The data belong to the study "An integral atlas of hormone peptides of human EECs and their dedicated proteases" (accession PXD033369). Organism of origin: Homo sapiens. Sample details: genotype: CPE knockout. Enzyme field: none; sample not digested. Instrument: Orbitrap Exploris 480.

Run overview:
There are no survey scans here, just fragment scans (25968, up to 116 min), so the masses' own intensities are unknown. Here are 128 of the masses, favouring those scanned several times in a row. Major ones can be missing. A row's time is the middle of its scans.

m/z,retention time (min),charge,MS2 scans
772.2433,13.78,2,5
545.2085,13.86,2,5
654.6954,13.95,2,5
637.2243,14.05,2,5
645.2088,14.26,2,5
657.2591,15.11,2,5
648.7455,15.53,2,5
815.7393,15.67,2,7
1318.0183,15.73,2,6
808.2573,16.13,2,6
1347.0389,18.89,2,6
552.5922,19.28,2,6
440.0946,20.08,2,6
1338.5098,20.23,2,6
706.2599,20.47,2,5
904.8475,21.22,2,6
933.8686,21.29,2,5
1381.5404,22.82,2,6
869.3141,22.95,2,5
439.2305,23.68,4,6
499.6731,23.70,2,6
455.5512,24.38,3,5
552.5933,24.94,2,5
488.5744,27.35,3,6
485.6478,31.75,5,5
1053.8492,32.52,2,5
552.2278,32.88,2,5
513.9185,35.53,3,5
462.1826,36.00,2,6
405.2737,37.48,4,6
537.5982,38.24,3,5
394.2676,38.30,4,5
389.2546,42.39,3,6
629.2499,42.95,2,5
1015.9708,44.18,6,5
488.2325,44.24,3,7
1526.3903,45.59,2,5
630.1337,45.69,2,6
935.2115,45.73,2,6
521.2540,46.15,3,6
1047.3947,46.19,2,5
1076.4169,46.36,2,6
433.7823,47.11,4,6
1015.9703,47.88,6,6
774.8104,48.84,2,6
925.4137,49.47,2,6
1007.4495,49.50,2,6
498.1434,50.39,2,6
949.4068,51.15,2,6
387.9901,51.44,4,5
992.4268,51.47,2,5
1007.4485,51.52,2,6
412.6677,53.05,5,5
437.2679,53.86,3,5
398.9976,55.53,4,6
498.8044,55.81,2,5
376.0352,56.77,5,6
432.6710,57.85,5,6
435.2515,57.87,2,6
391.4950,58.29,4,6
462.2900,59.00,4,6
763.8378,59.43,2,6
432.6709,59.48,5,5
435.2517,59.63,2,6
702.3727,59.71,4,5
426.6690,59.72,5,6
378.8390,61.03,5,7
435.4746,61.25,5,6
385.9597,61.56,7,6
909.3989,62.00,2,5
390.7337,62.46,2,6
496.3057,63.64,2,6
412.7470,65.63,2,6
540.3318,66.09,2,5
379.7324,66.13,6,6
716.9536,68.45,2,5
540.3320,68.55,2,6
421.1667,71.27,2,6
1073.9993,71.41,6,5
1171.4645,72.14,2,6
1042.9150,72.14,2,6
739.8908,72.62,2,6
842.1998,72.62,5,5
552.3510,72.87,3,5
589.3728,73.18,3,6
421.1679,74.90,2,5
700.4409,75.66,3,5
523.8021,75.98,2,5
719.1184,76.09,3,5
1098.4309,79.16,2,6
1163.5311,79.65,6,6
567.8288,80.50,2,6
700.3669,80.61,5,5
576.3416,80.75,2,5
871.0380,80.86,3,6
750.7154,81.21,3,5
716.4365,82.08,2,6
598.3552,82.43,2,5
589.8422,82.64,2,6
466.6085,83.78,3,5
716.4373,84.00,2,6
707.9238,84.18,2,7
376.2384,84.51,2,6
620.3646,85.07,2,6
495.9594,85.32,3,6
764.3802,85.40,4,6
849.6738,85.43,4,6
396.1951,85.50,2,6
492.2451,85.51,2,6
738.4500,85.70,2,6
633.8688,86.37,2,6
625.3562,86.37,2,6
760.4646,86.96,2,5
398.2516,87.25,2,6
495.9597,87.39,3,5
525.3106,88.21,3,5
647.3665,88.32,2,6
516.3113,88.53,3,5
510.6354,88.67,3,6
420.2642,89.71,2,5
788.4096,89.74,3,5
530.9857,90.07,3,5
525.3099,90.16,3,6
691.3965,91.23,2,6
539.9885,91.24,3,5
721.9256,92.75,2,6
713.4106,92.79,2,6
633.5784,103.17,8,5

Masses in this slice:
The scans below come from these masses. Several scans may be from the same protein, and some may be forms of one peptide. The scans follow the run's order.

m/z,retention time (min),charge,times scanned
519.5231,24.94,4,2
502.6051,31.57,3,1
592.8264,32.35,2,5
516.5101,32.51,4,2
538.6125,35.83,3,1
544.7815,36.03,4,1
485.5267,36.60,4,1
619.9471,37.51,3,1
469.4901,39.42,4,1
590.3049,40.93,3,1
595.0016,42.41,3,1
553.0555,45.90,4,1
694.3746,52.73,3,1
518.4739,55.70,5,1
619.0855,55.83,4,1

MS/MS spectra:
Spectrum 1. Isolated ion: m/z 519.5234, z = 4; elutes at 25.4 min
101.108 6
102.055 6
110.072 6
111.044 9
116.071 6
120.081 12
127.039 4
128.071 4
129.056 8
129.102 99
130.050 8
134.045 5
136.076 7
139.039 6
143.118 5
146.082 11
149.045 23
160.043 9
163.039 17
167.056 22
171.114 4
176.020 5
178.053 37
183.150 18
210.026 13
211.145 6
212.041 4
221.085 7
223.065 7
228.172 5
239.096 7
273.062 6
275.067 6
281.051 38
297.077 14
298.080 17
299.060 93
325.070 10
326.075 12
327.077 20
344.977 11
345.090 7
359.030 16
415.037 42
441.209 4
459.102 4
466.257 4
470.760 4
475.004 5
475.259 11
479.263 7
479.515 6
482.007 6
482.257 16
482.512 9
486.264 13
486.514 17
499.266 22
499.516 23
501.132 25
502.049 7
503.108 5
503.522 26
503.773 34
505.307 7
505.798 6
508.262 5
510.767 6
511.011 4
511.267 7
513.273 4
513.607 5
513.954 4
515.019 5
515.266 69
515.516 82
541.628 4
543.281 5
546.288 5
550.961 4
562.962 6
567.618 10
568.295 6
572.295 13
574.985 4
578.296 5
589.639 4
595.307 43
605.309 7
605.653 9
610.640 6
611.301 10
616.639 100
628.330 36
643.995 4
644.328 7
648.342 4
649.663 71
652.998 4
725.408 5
Sequence: KVFGRC(cam)ELAAAM(ox)KRHGLD (confidence 0.90)
Protein: Lysozyme C (LYZ, P00698, Gallus gallus), a common contaminant
Assignments:
* 134.045 = y1+
* 441.209 = y4+
* 725.408 = y6+
* 543.281 = y10++
* 567.618 = y15+++
* 616.639 = y16+++
* 649.663 = y17+++
* 228.172 = b2+
* 211.145 = b2-NH3+
* 101.108 = a1+
* 503.522 = prec-CH4SO++++
* 515.019 = prec-H2O++++
* 515.266 = prec-NH3++++
* 102.055 = Imm-E
* 110.072 = Imm-H
* 120.081 = Imm-F
* 503.773 = prec-CH4SO++++ isotope
* 515.516 = prec-NH3++++ isotope

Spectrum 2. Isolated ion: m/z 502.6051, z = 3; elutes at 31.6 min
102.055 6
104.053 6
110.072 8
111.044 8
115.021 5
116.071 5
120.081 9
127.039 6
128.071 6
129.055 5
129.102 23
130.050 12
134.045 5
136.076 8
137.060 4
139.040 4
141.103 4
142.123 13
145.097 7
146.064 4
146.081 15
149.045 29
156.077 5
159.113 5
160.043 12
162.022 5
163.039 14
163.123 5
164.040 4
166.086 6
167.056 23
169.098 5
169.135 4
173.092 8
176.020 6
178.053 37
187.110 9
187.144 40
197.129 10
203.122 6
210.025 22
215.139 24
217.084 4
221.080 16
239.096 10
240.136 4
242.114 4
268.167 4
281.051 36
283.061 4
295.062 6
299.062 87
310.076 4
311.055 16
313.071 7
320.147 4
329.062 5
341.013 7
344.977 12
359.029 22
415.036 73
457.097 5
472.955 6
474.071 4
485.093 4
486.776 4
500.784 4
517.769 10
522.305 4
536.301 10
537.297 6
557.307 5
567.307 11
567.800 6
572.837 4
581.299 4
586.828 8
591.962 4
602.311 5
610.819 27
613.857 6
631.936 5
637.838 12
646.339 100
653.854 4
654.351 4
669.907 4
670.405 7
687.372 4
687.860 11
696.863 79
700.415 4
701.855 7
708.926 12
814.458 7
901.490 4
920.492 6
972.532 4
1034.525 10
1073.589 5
Sequence: ITASVNC(cam)AKKIVSD (confidence 0.99)
Protein: Lysozyme C (LYZ, P00698, Gallus gallus), a common contaminant
Assignments:
* 134.045 = y1+
* 221.080 = y2+
* 320.147 = y3+
* 920.492 = y8+
* 1034.525 = y9+
* 517.769 = y9++
* 567.307 = y10++
* 610.819 = y11++
* 646.339 = y12++
* 696.863 = y13++
* 215.139 = b2+
* 1073.589 = b10+
* 537.297 = b10++
* 602.311 = y11-NH3++
* 687.860 = y13-H2O++
* 197.129 = b2-H2O+
* 268.167 = b3-H2O+
* 187.144 = a2+

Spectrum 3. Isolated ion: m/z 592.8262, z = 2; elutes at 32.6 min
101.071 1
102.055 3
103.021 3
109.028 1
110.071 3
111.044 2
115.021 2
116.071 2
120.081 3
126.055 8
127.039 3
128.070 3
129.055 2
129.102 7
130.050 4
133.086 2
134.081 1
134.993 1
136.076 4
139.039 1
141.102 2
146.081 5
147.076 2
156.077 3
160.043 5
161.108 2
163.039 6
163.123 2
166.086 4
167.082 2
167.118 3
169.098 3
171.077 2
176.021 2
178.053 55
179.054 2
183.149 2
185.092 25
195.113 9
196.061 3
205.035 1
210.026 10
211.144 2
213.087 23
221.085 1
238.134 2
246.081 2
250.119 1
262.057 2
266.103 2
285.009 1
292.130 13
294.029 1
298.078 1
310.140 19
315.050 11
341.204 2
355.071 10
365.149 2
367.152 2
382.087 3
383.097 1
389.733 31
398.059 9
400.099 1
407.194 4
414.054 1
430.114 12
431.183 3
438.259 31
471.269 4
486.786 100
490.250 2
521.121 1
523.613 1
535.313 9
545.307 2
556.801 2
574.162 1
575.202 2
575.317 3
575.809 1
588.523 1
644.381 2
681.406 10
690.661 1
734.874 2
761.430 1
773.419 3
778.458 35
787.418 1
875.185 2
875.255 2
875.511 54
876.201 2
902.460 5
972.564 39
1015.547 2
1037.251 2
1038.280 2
Sequence: DPPPPPLPAER-(amid) (confidence 0.99)
Protein: Beta-1,3-N-acetylglucosaminyltransferase lunatic fringe (LFNG, Q8NES3)
Assignments:
* 471.269 = y4+
* 681.406 = y6+
* 341.204 = y6++
* 778.458 = y7+
* 389.733 = y7++
* 875.511 = y8+
* 438.259 = y8++
* 972.564 = y9+
* 486.786 = y9++
* 535.313 = y10++
* 213.087 = b2+
* 310.140 = b3+
* 407.194 = b4+
* 761.430 = y7-NH3+
* 292.130 = b3-H2O+
* 185.092 = a2+
* 141.102 = int(PA-CO)
* 167.118 = int(PP-CO)
* 169.098 = int(PA)
* 183.149 = int(PL-CO)
* 195.113 = int(PP)
* 211.144 = int(PL)
* 102.055 = Imm-E

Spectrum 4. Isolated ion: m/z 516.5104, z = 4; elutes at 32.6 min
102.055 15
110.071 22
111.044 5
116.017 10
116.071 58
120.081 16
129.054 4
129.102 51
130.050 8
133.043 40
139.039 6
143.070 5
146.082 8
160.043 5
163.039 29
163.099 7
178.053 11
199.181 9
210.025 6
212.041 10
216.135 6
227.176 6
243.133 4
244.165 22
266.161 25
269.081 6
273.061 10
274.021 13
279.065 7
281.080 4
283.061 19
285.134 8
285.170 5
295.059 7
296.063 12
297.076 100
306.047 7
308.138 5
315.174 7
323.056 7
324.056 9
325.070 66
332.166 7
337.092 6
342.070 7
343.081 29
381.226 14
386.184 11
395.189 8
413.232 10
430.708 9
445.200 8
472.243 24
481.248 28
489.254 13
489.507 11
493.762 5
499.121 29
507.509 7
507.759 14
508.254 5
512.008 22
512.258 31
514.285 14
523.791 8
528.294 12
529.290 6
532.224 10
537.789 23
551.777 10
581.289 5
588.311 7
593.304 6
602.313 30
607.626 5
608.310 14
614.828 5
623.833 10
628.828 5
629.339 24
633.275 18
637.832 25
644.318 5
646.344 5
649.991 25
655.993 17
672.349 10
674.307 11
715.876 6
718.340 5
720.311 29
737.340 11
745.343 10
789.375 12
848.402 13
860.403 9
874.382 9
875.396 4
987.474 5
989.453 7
Sequence: RQC(cam)STSKLLEAC(cam)TFHKP (confidence 0.99)
Protein: Serotransferrin (TF, Q29443, Bos taurus), a common contaminant
Assignments:
* 116.071 = y1+
* 244.165 = y2+
* 381.226 = y3+
* 528.294 = y4+
* 629.339 = y5+
* 315.174 = y5++
* 789.375 = y6+
* 395.189 = y6++
* 860.403 = y7+
* 430.708 = y7++
* 989.453 = y8+
* 551.777 = y9++
* 608.310 = y10++
* 672.349 = y11++
* 715.876 = y12++
* 285.170 = b2+
* 445.200 = b3+
* 532.224 = b4+
* 633.275 = b5+
* 720.311 = b6+
* 848.402 = b7+
* 481.248 = b8++
* 537.789 = b9++
* 602.313 = b10++
* 637.832 = b11++
* 649.991 = b16+++
* 386.184 = y6-H2O++
* 308.138 = b5-H2O++
* 472.243 = b8-H2O++
* 593.304 = b10-H2O++
* 628.828 = b11-H2O++
* 512.008 = prec-H2O++++
* 512.258 = prec-NH3++++
* 199.181 = int(LL-CO)
* 216.135 = int(SK)
* 227.176 = int(LL)
* 243.133 = int(LE)
* 266.161 = int(HK)
* 285.134 = int(FH)
* 413.232 = int(FHK)
* 102.055 = Imm-E
* 110.071 = Imm-H
* 120.081 = Imm-F
* 133.043 = Imm-C(cam)

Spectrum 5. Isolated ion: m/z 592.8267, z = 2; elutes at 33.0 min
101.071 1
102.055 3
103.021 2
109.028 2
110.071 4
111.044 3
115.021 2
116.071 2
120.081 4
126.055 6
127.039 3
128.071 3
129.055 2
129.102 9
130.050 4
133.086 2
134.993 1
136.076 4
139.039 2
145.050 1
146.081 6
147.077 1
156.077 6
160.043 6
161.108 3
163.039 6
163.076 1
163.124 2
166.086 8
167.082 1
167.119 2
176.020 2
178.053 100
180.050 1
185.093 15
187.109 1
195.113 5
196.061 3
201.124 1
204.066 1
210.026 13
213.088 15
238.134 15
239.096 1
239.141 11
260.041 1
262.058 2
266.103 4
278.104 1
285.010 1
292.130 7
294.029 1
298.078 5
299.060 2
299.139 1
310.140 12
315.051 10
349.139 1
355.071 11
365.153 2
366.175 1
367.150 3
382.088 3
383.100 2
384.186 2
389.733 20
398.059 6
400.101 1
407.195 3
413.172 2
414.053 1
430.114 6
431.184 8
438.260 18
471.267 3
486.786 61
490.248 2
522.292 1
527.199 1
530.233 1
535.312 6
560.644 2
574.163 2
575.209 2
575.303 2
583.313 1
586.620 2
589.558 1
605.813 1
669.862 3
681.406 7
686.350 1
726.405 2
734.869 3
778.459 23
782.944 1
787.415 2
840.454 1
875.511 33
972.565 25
The same precursor as scan 3 and at about the same time. Shared peaks include that scan's y6+, y7+, y7++, y8+, y8++, y9+, y9++ and y10++.
Sequence: DPPPPPLPAER-(amid) (confidence 0.99)
Protein: Beta-1,3-N-acetylglucosaminyltransferase lunatic fringe (LFNG, Q8NES3)
Assignments:
* 471.267 = y4+
* 681.406 = y6+
* 778.459 = y7+
* 389.733 = y7++
* 875.511 = y8+
* 438.260 = y8++
* 972.565 = y9+
* 486.786 = y9++
* 535.312 = y10++
* 213.088 = b2+
* 310.140 = b3+
* 407.195 = b4+
* 292.130 = b3-H2O+
* 185.093 = a2+
* 167.119 = int(PP-CO)
* 195.113 = int(PP)
* 102.055 = Imm-E

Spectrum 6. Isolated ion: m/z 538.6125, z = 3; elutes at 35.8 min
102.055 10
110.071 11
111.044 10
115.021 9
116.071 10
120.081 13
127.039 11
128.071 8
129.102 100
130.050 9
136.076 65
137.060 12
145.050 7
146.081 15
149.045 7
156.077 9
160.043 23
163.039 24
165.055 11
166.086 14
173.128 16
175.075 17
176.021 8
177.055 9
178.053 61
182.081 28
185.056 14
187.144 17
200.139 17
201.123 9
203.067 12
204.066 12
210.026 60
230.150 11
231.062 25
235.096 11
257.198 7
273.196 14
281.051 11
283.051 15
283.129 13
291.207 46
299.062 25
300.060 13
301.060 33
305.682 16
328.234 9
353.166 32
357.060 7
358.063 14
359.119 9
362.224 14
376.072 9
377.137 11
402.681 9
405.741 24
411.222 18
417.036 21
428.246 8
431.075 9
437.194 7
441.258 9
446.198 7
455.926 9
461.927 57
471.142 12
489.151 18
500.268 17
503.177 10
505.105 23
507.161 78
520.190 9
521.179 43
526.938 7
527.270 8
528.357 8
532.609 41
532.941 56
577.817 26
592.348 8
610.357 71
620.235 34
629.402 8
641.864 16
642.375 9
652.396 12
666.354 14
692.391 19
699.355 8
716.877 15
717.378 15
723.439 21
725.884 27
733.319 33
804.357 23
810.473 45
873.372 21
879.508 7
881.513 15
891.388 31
Sequence: DDTKC(cam)LASIAKKTY (confidence 0.99)
Protein: Serotransferrin (TF, Q29443, Bos taurus), a common contaminant
Assignments:
* 182.081 = y1+
* 283.129 = y2+
* 411.222 = y3+
* 610.357 = y5+
* 305.682 = y5++
* 723.439 = y6+
* 362.224 = y6++
* 810.473 = y7+
* 405.741 = y7++
* 881.513 = y8+
* 441.258 = y8++
* 577.817 = y10++
* 641.864 = y11++
* 428.246 = y11+++
* 692.391 = y12++
* 461.927 = y12+++
* 500.268 = y13+++
* 231.062 = b2+
* 620.235 = b5+
* 733.319 = b6+
* 804.357 = b7+
* 402.681 = b7++
* 891.388 = b8+
* 446.198 = b8++
* 666.354 = b12++
* 716.877 = b13++
* 592.348 = y5-H2O+
* 873.372 = b8-H2O+
* 437.194 = b8-H2O++
* 203.067 = a2+
* 532.609 = prec-H2O+++
* 532.941 = prec-NH3+++
* 328.234 = int(AKK)
* 136.076 = Imm-Y
* 717.378 = b13++ isotope

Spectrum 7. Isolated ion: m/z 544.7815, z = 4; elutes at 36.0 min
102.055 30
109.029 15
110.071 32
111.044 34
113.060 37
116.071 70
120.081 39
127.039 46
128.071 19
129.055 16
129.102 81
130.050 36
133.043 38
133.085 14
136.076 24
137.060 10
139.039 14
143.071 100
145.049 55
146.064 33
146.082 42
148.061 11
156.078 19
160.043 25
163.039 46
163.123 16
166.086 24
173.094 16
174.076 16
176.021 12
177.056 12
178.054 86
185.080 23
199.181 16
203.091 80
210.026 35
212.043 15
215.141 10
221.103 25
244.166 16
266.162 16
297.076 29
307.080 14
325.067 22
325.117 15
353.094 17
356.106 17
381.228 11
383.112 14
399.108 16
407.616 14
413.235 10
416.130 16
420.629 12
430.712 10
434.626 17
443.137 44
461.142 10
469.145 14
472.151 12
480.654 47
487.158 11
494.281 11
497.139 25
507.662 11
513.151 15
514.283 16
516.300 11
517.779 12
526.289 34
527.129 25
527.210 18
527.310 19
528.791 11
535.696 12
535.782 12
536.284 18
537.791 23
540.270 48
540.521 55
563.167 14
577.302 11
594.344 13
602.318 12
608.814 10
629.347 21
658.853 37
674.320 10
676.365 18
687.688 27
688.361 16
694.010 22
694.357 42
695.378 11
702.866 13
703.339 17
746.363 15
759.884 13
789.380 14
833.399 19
Compared with scan 4, this peptide measures about 113.08 Da heavier. Shared peaks include scan 4's y1+, y2+, y3+, y5+, y6+ and y7++. Moved by the same mass, divided by the ion's charge: that scan's b5+ to 746.363 (b6+ here), b6+ to 833.399 (b7+ here), b8++ to 537.791 (b9++ here), b10++ to 658.853 (b11++ here), b16+++ to 687.688 (b17+++ here).
Sequence: LRQC(cam)STSKLLEAC(cam)TFHKP (confidence 0.99)
Protein: Serotransferrin (TF, Q29443, Bos taurus), a common contaminant
Assignments:
* 116.071 = y1+
* 244.166 = y2+
* 381.228 = y3+
* 629.347 = y5+
* 789.380 = y6+
* 430.712 = y7++
* 746.363 = b6+
* 833.399 = b7+
* 537.791 = b9++
* 658.853 = b11++
* 687.688 = b17+++
* 528.791 = b9-H2O++
* 540.521 = prec-NH3++++
* 102.055 = Imm-E
* 110.071 = Imm-H
* 120.081 = Imm-F
* 133.043 = Imm-C(cam)

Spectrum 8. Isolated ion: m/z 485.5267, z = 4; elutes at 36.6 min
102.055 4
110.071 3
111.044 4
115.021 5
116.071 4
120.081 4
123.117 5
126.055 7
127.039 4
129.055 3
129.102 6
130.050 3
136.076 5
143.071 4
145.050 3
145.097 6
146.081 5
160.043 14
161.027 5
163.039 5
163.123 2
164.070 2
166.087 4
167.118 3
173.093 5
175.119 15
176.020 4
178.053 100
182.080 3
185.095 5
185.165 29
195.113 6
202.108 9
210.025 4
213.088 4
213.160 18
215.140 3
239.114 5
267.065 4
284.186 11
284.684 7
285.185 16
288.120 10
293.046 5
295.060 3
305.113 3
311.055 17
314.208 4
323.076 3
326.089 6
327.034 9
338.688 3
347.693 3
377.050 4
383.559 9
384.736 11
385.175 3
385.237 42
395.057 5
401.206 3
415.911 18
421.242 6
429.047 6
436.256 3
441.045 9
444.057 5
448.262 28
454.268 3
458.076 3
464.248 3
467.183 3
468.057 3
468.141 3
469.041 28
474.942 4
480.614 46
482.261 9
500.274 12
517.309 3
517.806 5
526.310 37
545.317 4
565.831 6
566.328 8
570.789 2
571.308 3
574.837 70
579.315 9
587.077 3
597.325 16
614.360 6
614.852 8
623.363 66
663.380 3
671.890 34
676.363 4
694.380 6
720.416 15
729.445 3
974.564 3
Sequence: VLTADPPPPPLPAERGRR (confidence 0.99)
Protein: Beta-1,3-N-acetylglucosaminyltransferase lunatic fringe (LFNG, Q8NES3)
Assignments:
* 175.119 = y1+
* 421.242 = y7++
* 526.310 = y9++
* 574.837 = y10++
* 383.559 = y10+++
* 623.363 = y11++
* 415.911 = y11+++
* 671.890 = y12++
* 448.262 = y12+++
* 720.416 = y13++
* 480.614 = y13+++
* 213.160 = b2+
* 314.208 = b3+
* 500.274 = b5+
* 597.325 = b6+
* 694.380 = b7+
* 517.309 = y9-H2O++
* 565.831 = y10-H2O++
* 566.328 = y10-NH3++
* 614.360 = y11-H2O++
* 614.852 = y11-NH3++
* 663.380 = y12-NH3++
* 482.261 = b5-H2O+
* 579.315 = b6-H2O+
* 676.363 = b7-H2O+
* 185.165 = a2+
* 145.097 = int(TA-CO)
* 167.118 = int(PP-CO)
* 173.093 = int(TA)
* 195.113 = int(PP)
* 213.088 = int(DP)
* 215.140 = int(LT)
* 288.120 = int(TAD)
* 385.175 = int(TADP)
* 401.206 = int(LTAD)
* 102.055 = Imm-E

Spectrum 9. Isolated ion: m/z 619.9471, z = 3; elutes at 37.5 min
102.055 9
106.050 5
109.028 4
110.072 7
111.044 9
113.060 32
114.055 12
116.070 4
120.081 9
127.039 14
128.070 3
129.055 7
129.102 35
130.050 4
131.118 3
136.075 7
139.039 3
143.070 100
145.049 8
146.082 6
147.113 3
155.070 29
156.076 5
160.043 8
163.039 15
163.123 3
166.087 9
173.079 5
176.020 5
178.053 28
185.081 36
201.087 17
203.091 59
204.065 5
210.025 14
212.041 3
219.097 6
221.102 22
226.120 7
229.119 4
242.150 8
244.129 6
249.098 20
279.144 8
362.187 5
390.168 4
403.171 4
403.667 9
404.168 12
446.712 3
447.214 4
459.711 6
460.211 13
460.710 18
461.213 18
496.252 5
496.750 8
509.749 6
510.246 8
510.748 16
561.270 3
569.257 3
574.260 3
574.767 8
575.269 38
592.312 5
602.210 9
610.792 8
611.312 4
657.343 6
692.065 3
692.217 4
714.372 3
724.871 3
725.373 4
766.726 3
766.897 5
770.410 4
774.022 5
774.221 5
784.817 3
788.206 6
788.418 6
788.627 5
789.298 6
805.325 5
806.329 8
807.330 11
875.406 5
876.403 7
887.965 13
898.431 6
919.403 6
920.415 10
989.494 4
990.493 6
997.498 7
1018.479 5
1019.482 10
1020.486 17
Sequence: not identified

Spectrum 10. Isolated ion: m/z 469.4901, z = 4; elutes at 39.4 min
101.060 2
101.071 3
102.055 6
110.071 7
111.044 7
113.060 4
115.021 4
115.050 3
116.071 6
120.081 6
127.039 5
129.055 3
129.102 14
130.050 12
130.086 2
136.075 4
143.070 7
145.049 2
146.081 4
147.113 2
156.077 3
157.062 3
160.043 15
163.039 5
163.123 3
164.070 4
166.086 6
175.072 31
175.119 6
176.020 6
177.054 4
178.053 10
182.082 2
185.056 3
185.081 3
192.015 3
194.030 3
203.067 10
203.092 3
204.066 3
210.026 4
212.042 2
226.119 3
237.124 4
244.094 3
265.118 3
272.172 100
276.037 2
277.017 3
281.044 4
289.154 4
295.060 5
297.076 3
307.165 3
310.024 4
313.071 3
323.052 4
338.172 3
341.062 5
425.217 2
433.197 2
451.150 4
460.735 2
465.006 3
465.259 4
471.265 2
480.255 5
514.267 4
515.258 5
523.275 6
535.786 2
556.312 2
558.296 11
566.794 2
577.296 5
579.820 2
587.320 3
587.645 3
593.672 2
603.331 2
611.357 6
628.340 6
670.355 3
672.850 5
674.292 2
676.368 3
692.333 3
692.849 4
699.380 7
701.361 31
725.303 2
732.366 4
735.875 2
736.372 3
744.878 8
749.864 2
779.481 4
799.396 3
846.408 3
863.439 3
Sequence: DSGFREIENKAIQDPR (confidence 0.99)
Protein: Polymeric immunoglobulin receptor (PIGR, P01833)
Assignments:
* 175.119 = y1+
* 272.172 = y2+
* 515.258 = y4+
* 628.340 = y5+
* 699.380 = y6+
* 471.265 = y8++
* 535.786 = y9++
* 558.296 = y14+++
* 203.067 = b2+
* 744.878 = b13++
* 185.056 = b2-H2O+
* 674.292 = b6-H2O+
* 735.875 = b13-H2O++
* 175.072 = a2+
* 101.071 = Imm-Q
* 102.055 = Imm-E
* 120.081 = Imm-F
* 736.372 = b13-H2O++ isotope

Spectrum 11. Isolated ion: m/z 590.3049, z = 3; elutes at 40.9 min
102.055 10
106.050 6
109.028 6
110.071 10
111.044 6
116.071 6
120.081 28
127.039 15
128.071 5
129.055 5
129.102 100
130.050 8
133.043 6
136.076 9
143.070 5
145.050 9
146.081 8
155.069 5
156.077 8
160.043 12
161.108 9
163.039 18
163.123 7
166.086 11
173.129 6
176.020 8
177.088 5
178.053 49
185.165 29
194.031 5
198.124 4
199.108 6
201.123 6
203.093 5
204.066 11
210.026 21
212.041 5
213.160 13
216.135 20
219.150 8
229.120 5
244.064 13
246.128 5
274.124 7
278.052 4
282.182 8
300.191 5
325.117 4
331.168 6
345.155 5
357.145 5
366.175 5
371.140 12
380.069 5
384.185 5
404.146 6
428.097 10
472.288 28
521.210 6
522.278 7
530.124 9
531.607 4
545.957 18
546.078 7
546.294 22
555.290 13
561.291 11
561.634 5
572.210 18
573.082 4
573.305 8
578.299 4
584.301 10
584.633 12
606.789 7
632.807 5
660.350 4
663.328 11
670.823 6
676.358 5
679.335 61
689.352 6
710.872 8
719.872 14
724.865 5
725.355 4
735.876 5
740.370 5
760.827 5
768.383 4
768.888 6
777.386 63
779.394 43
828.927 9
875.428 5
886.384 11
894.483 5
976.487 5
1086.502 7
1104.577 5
Sequence: SKDLLFRDDTKC(cam)LAS (confidence 0.99)
Protein: Serotransferrin (TF, Q29443, Bos taurus), a common contaminant
Assignments:
* 106.050 = y1+
* 177.088 = y2+
* 578.299 = y5+
* 606.789 = y10++
* 663.328 = y11++
* 719.872 = y12++
* 777.386 = y13++
* 561.291 = y14+++
* 216.135 = b2+
* 166.086 = b3++
* 660.350 = b11++
* 740.370 = b12++
* 710.872 = y12-H2O++
* 768.383 = y13-H2O++
* 198.124 = b2-H2O+
* 199.108 = b2-NH3+
* 584.301 = prec-H2O+++
* 584.633 = prec-NH3+++
* 120.081 = Imm-F
* 133.043 = Imm-C(cam)
* 768.888 = y13-H2O++ isotope

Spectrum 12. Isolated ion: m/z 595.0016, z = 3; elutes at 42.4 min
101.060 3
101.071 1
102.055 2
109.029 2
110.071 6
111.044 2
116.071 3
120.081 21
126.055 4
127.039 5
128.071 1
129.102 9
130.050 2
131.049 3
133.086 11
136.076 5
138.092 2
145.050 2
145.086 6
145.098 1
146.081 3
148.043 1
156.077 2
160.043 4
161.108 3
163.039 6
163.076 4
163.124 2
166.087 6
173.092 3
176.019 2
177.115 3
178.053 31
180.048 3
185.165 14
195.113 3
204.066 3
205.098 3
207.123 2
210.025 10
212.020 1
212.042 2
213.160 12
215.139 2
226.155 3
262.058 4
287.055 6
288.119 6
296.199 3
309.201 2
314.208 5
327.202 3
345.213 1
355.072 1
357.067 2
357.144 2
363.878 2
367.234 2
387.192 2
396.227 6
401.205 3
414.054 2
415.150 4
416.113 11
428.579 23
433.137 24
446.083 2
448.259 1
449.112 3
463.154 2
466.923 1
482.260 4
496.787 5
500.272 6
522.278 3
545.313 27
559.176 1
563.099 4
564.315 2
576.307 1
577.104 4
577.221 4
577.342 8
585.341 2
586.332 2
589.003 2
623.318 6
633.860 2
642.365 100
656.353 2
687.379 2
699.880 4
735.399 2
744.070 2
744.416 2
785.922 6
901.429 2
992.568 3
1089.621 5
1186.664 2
Compared with scan 8, this peptide measures about 156.09 Da lighter. Recurring here: scan 8's b2+, b3+ and b5+. Shifted by that mass, divided by the ion's charge: that scan's y9++ to 448.259 (y8++ here), y10++ to 496.787 (y9++ here), y11++ to 545.313 (y10++ here), y13++ to 642.365 (y12++ here).
Sequence: VLTADPPPPPLPAERGR (confidence 0.99)
Protein: Beta-1,3-N-acetylglucosaminyltransferase lunatic fringe (LFNG, Q8NES3)
Assignments:
* 448.259 = y8++
* 992.568 = y9+
* 496.787 = y9++
* 1089.621 = y10+
* 545.313 = y10++
* 1186.664 = y11+
* 642.365 = y12++
* 699.880 = y13++
* 735.399 = y14++
* 785.922 = y15++
* 213.160 = b2+
* 314.208 = b3+
* 500.272 = b5+
* 296.199 = b3-H2O+
* 367.234 = b4-H2O+
* 482.260 = b5-H2O+
* 185.165 = a2+
* 589.003 = prec-H2O+++
* 288.119 = int(TAD)
* 401.205 = int(LTAD)
* 102.055 = Imm-E

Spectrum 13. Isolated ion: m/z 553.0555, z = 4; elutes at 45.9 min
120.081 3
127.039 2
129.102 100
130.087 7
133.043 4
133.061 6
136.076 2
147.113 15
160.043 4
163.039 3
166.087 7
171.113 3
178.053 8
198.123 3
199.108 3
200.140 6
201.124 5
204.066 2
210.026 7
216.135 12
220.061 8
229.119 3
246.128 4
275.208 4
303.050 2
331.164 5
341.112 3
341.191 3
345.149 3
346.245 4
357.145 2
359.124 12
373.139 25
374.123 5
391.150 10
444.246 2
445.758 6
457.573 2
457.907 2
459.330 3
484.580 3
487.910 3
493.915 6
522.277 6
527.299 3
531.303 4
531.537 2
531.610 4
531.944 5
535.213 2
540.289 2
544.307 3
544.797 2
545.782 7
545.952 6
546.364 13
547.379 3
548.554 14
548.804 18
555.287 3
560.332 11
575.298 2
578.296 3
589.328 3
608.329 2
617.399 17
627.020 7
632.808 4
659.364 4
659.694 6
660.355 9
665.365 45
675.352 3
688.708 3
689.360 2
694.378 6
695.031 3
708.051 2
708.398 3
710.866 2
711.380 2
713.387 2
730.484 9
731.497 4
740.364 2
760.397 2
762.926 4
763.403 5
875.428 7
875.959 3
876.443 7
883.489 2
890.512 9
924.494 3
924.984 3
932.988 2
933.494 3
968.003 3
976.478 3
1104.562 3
Compared with scan 11, the neutral mass is about 440.30 Da heavier. Recurring here: scan 11's b2+, b3++, b11++ and b12++. Shifted by that mass, divided by the ion's charge: that scan's y1+ to 546.364 (y5+ here), y2+ to 617.399 (y6+ here), y11++ to 883.489 (y15++ here).
Sequence: SKDLLFRDDTKC(cam)LASIAKK (confidence 0.99)
Protein: Serotransferrin (TF, Q29443, Bos taurus), a common contaminant
Assignments:
* 147.113 = y1+
* 275.208 = y2+
* 346.245 = y3+
* 459.330 = y4+
* 546.364 = y5+
* 617.399 = y6+
* 730.484 = y7+
* 890.512 = y8+
* 445.758 = y8++
* 560.332 = y10++
* 675.352 = y12++
* 883.489 = y15++
* 589.328 = y15+++
* 627.020 = y16+++
* 665.365 = y17+++
* 216.135 = b2+
* 331.164 = b3+
* 166.087 = b3++
* 444.246 = b4+
* 545.782 = b9++
* 660.355 = b11++
* 740.364 = b12++
* 493.915 = b12+++
* 531.610 = b13+++
* 555.287 = b14+++
* 968.003 = b17++
* 129.102 = y1-H2O+
* 130.087 = y1-NH3+
* 198.123 = b2-H2O+
* 199.108 = b2-NH3+
* 548.554 = prec-H2O++++
* 548.804 = prec-NH3++++
* 200.140 = int(AK)
* 201.124 = int(SI)
* 229.119 = int(DL)
* 120.081 = Imm-F
* 133.043 = Imm-C(cam)
* 531.944 = b13+++ isotope

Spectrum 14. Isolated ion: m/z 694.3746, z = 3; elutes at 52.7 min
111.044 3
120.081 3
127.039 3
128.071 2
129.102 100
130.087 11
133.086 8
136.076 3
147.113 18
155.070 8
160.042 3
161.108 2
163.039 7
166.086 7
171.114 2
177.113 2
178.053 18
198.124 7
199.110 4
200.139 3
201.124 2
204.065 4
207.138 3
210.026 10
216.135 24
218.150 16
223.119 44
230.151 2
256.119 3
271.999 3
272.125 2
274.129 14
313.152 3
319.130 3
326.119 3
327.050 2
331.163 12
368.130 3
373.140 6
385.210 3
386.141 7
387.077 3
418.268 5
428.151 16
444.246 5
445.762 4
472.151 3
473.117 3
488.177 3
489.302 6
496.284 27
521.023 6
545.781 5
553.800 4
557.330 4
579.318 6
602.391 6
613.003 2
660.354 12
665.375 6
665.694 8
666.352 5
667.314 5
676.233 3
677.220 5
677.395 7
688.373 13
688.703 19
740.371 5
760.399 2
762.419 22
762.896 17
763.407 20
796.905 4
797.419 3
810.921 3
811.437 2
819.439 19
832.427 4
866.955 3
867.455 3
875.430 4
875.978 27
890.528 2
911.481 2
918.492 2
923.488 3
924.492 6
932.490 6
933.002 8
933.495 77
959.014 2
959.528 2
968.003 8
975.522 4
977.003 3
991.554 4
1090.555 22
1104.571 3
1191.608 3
Compared with scan 13, the neutral mass is about 128.09 Da lighter. Recurring here: scan 13's b3+, b3++, b4+, b9++, b11++, b12++, b17++ and y1+. Shifted by that mass: scan 13's y3+ to 218.150 (y2+ here), y5+ to 418.268 (y4+ here), y6+ to 489.302 (y5+ here), y7+ to 602.391 (y6+ here), y8+ to 762.419 (y7+ here).
Sequence: SKDLLFRDDTKC(cam)LASIAK (confidence 0.99)
Protein: Serotransferrin (TF, Q29443, Bos taurus), a common contaminant
Assignments:
* 147.113 = y1+
* 218.150 = y2+
* 418.268 = y4+
* 489.302 = y5+
* 602.391 = y6+
* 762.419 = y7+
* 890.528 = y8+
* 445.762 = y8++
* 991.554 = y9+
* 496.284 = y9++
* 553.800 = y10++
* 762.896 = y13++
* 819.439 = y14++
* 875.978 = y15++
* 933.495 = y16++
* 216.135 = b2+
* 331.163 = b3+
* 166.086 = b3++
* 444.246 = b4+
* 557.330 = b5+
* 975.522 = b8+
* 1090.555 = b9+
* 545.781 = b9++
* 1191.608 = b10+
* 660.354 = b11++
* 740.371 = b12++
* 796.905 = b13++
* 832.427 = b14++
* 932.490 = b16++
* 968.003 = b17++
* 129.102 = y1-H2O+
* 130.087 = y1-NH3+
* 200.139 = y2-H2O+
* 201.124 = y2-NH3+
* 810.921 = y14-NH3++
* 867.455 = y15-NH3++
* 924.492 = y16-H2O++
* 198.124 = b2-H2O+
* 199.110 = b2-NH3+
* 313.152 = b3-H2O+
* 923.488 = b16-H2O++
* 959.014 = b17-H2O++
* 688.373 = prec-H2O+++
* 688.703 = prec-NH3+++
* 230.151 = int(TK)
* 120.081 = Imm-F

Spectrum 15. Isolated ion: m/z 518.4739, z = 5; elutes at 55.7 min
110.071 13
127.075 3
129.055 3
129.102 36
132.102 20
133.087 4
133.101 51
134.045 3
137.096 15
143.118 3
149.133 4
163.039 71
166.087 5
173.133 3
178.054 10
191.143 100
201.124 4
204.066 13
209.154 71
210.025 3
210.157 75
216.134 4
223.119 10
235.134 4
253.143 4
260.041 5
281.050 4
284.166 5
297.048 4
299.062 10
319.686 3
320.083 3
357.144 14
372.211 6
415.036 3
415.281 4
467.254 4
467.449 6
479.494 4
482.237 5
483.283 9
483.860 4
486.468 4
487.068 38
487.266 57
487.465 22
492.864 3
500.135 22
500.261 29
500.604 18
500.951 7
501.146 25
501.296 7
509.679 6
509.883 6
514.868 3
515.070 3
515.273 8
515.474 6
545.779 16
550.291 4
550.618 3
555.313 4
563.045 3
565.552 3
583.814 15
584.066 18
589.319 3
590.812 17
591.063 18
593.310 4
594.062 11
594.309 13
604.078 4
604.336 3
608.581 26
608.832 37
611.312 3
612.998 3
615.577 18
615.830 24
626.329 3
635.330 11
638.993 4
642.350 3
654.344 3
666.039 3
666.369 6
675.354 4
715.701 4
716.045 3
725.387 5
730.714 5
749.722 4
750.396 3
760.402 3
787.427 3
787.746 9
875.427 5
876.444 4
Relative to scan 13, this peptide measures about 379.14 Da heavier. The peaks in common include that scan's b2+, b3++ and b9++. Moved by the same mass, divided by the ion's charge: scan 13's y2+ to 654.344 (y5+ here), y3+ to 725.387 (y6+ here), y8++ to 635.330 (y11++ here), y15+++ to 715.701 (y18+++ here).
Sequence: SKDLLFRDDTKC(cam)LASIAKKTYD (confidence 0.90)
Protein: Serotransferrin (TF, Q29443, Bos taurus), a common contaminant
Assignments:
* 134.045 = y1+
* 654.344 = y5+
* 725.387 = y6+
* 555.313 = y10++
* 635.330 = y11++
* 500.261 = y13+++
* 715.701 = y18+++
* 216.134 = b2+
* 166.087 = b3++
* 545.779 = b9++
* 626.329 = y11-H2O++
* 514.868 = prec-H2O^5
* 515.070 = prec-NH3^5
* 515.273 = prec-NH3^5 isotope
* 515.474 = prec-NH3^5 2nd isotope

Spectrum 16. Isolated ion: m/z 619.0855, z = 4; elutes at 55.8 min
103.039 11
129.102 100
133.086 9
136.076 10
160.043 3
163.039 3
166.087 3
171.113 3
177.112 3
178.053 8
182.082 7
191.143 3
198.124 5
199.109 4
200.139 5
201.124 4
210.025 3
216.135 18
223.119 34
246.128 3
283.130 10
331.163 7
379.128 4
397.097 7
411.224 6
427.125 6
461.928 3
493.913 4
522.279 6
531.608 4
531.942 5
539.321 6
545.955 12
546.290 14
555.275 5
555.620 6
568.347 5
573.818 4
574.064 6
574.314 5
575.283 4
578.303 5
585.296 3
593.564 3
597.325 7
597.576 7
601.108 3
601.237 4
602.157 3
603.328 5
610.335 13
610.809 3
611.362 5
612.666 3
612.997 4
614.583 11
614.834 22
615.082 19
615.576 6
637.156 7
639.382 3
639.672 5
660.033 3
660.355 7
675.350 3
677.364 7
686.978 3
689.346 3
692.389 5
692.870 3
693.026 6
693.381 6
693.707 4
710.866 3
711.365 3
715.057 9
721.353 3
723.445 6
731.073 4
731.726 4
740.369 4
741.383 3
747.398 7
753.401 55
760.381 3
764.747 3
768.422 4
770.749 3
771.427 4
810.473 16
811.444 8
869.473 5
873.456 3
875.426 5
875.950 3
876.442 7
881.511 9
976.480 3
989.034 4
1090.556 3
Relative to scan 15, this peptide measures about 115.02 Da lighter. The peaks in common include scan 15's b2+ and b3++. Moved by the same mass, divided by the ion's charge: scan 15's y5+ to 539.321 (y4+ here), y13+++ to 461.928 (y12+++ here), y18+++ to 677.364 (y17+++ here).
Sequence: SKDLLFRDDTKC(cam)LASIAKKTY (confidence 0.99)
Protein: Serotransferrin (TF, Q29443, Bos taurus), a common contaminant
Assignments:
* 182.082 = y1+
* 283.130 = y2+
* 411.224 = y3+
* 539.321 = y4+
* 723.445 = y6+
* 810.473 = y7+
* 881.511 = y8+
* 692.389 = y12++
* 461.928 = y12+++
* 639.672 = y16+++
* 677.364 = y17+++
* 715.057 = y18+++
* 753.401 = y19+++
* 597.325 = y20++++
* 216.135 = b2+
* 331.163 = b3+
* 166.087 = b3++
* 1090.556 = b9+
* 660.355 = b11++
* 740.369 = b12++
* 493.913 = b12+++
* 531.608 = b13+++
* 875.950 = b15++
* 731.073 = b19+++
* 764.747 = b20+++
* 741.383 = y13-NH3++
* 198.124 = b2-H2O+
* 199.109 = b2-NH3+
* 614.583 = prec-H2O++++
* 614.834 = prec-NH3++++
* 136.076 = Imm-Y
* 531.942 = b13+++ isotope
* 597.576 = y20++++ isotope
* 615.082 = prec-NH3++++ isotope

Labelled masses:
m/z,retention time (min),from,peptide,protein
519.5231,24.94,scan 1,KVFGRC(cam)ELAAAM(ox)KRHGLD,"LYZ of Gallus gallus, a contaminant"
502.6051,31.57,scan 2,ITASVNC(cam)AKKIVSD,"LYZ of Gallus gallus, a contaminant"
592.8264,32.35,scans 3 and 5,DPPPPPLPAER-(amid),LFNG
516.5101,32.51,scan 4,RQC(cam)STSKLLEAC(cam)TFHKP,"TF of Bos taurus, a contaminant"
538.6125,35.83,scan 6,DDTKC(cam)LASIAKKTY,"TF of Bos taurus, a contaminant"
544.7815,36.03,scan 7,LRQC(cam)STSKLLEAC(cam)TFHKP,"TF of Bos taurus, a contaminant"
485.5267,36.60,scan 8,VLTADPPPPPLPAERGRR,LFNG
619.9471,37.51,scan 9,no label,-
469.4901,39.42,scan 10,DSGFREIENKAIQDPR,PIGR
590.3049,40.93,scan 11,SKDLLFRDDTKC(cam)LAS,"TF of Bos taurus, a contaminant"
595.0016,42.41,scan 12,VLTADPPPPPLPAERGR,LFNG
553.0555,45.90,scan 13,SKDLLFRDDTKC(cam)LASIAKK,"TF of Bos taurus, a contaminant"
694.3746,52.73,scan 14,SKDLLFRDDTKC(cam)LASIAK,"TF of Bos taurus, a contaminant"
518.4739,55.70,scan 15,SKDLLFRDDTKC(cam)LASIAKKTYD,"TF of Bos taurus, a contaminant"
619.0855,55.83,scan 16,SKDLLFRDDTKC(cam)LASIAKKTY,"TF of Bos taurus, a contaminant"

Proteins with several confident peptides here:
- Scans 1 and 2: 2 peptides of Lysozyme C (LYZ, P00698, Gallus gallus), a common contaminant. These scans cover residues 19-36 and 106-119 of its 147 residues.
- Scans 3, 5, 8 and 12: 3 peptides of Beta-1,3-N-acetylglucosaminyltransferase lunatic fringe (LFNG, Q8NES3). These scans cover residues 23-40 of its 379 residues.
- Scans 4, 6, 7, 11, 13, 14, 15 and 16: 8 peptides of Serotransferrin (TF, Q29443, Bos taurus), a common contaminant. These scans cover residues 652-673 and 687-704 of its 704 residues.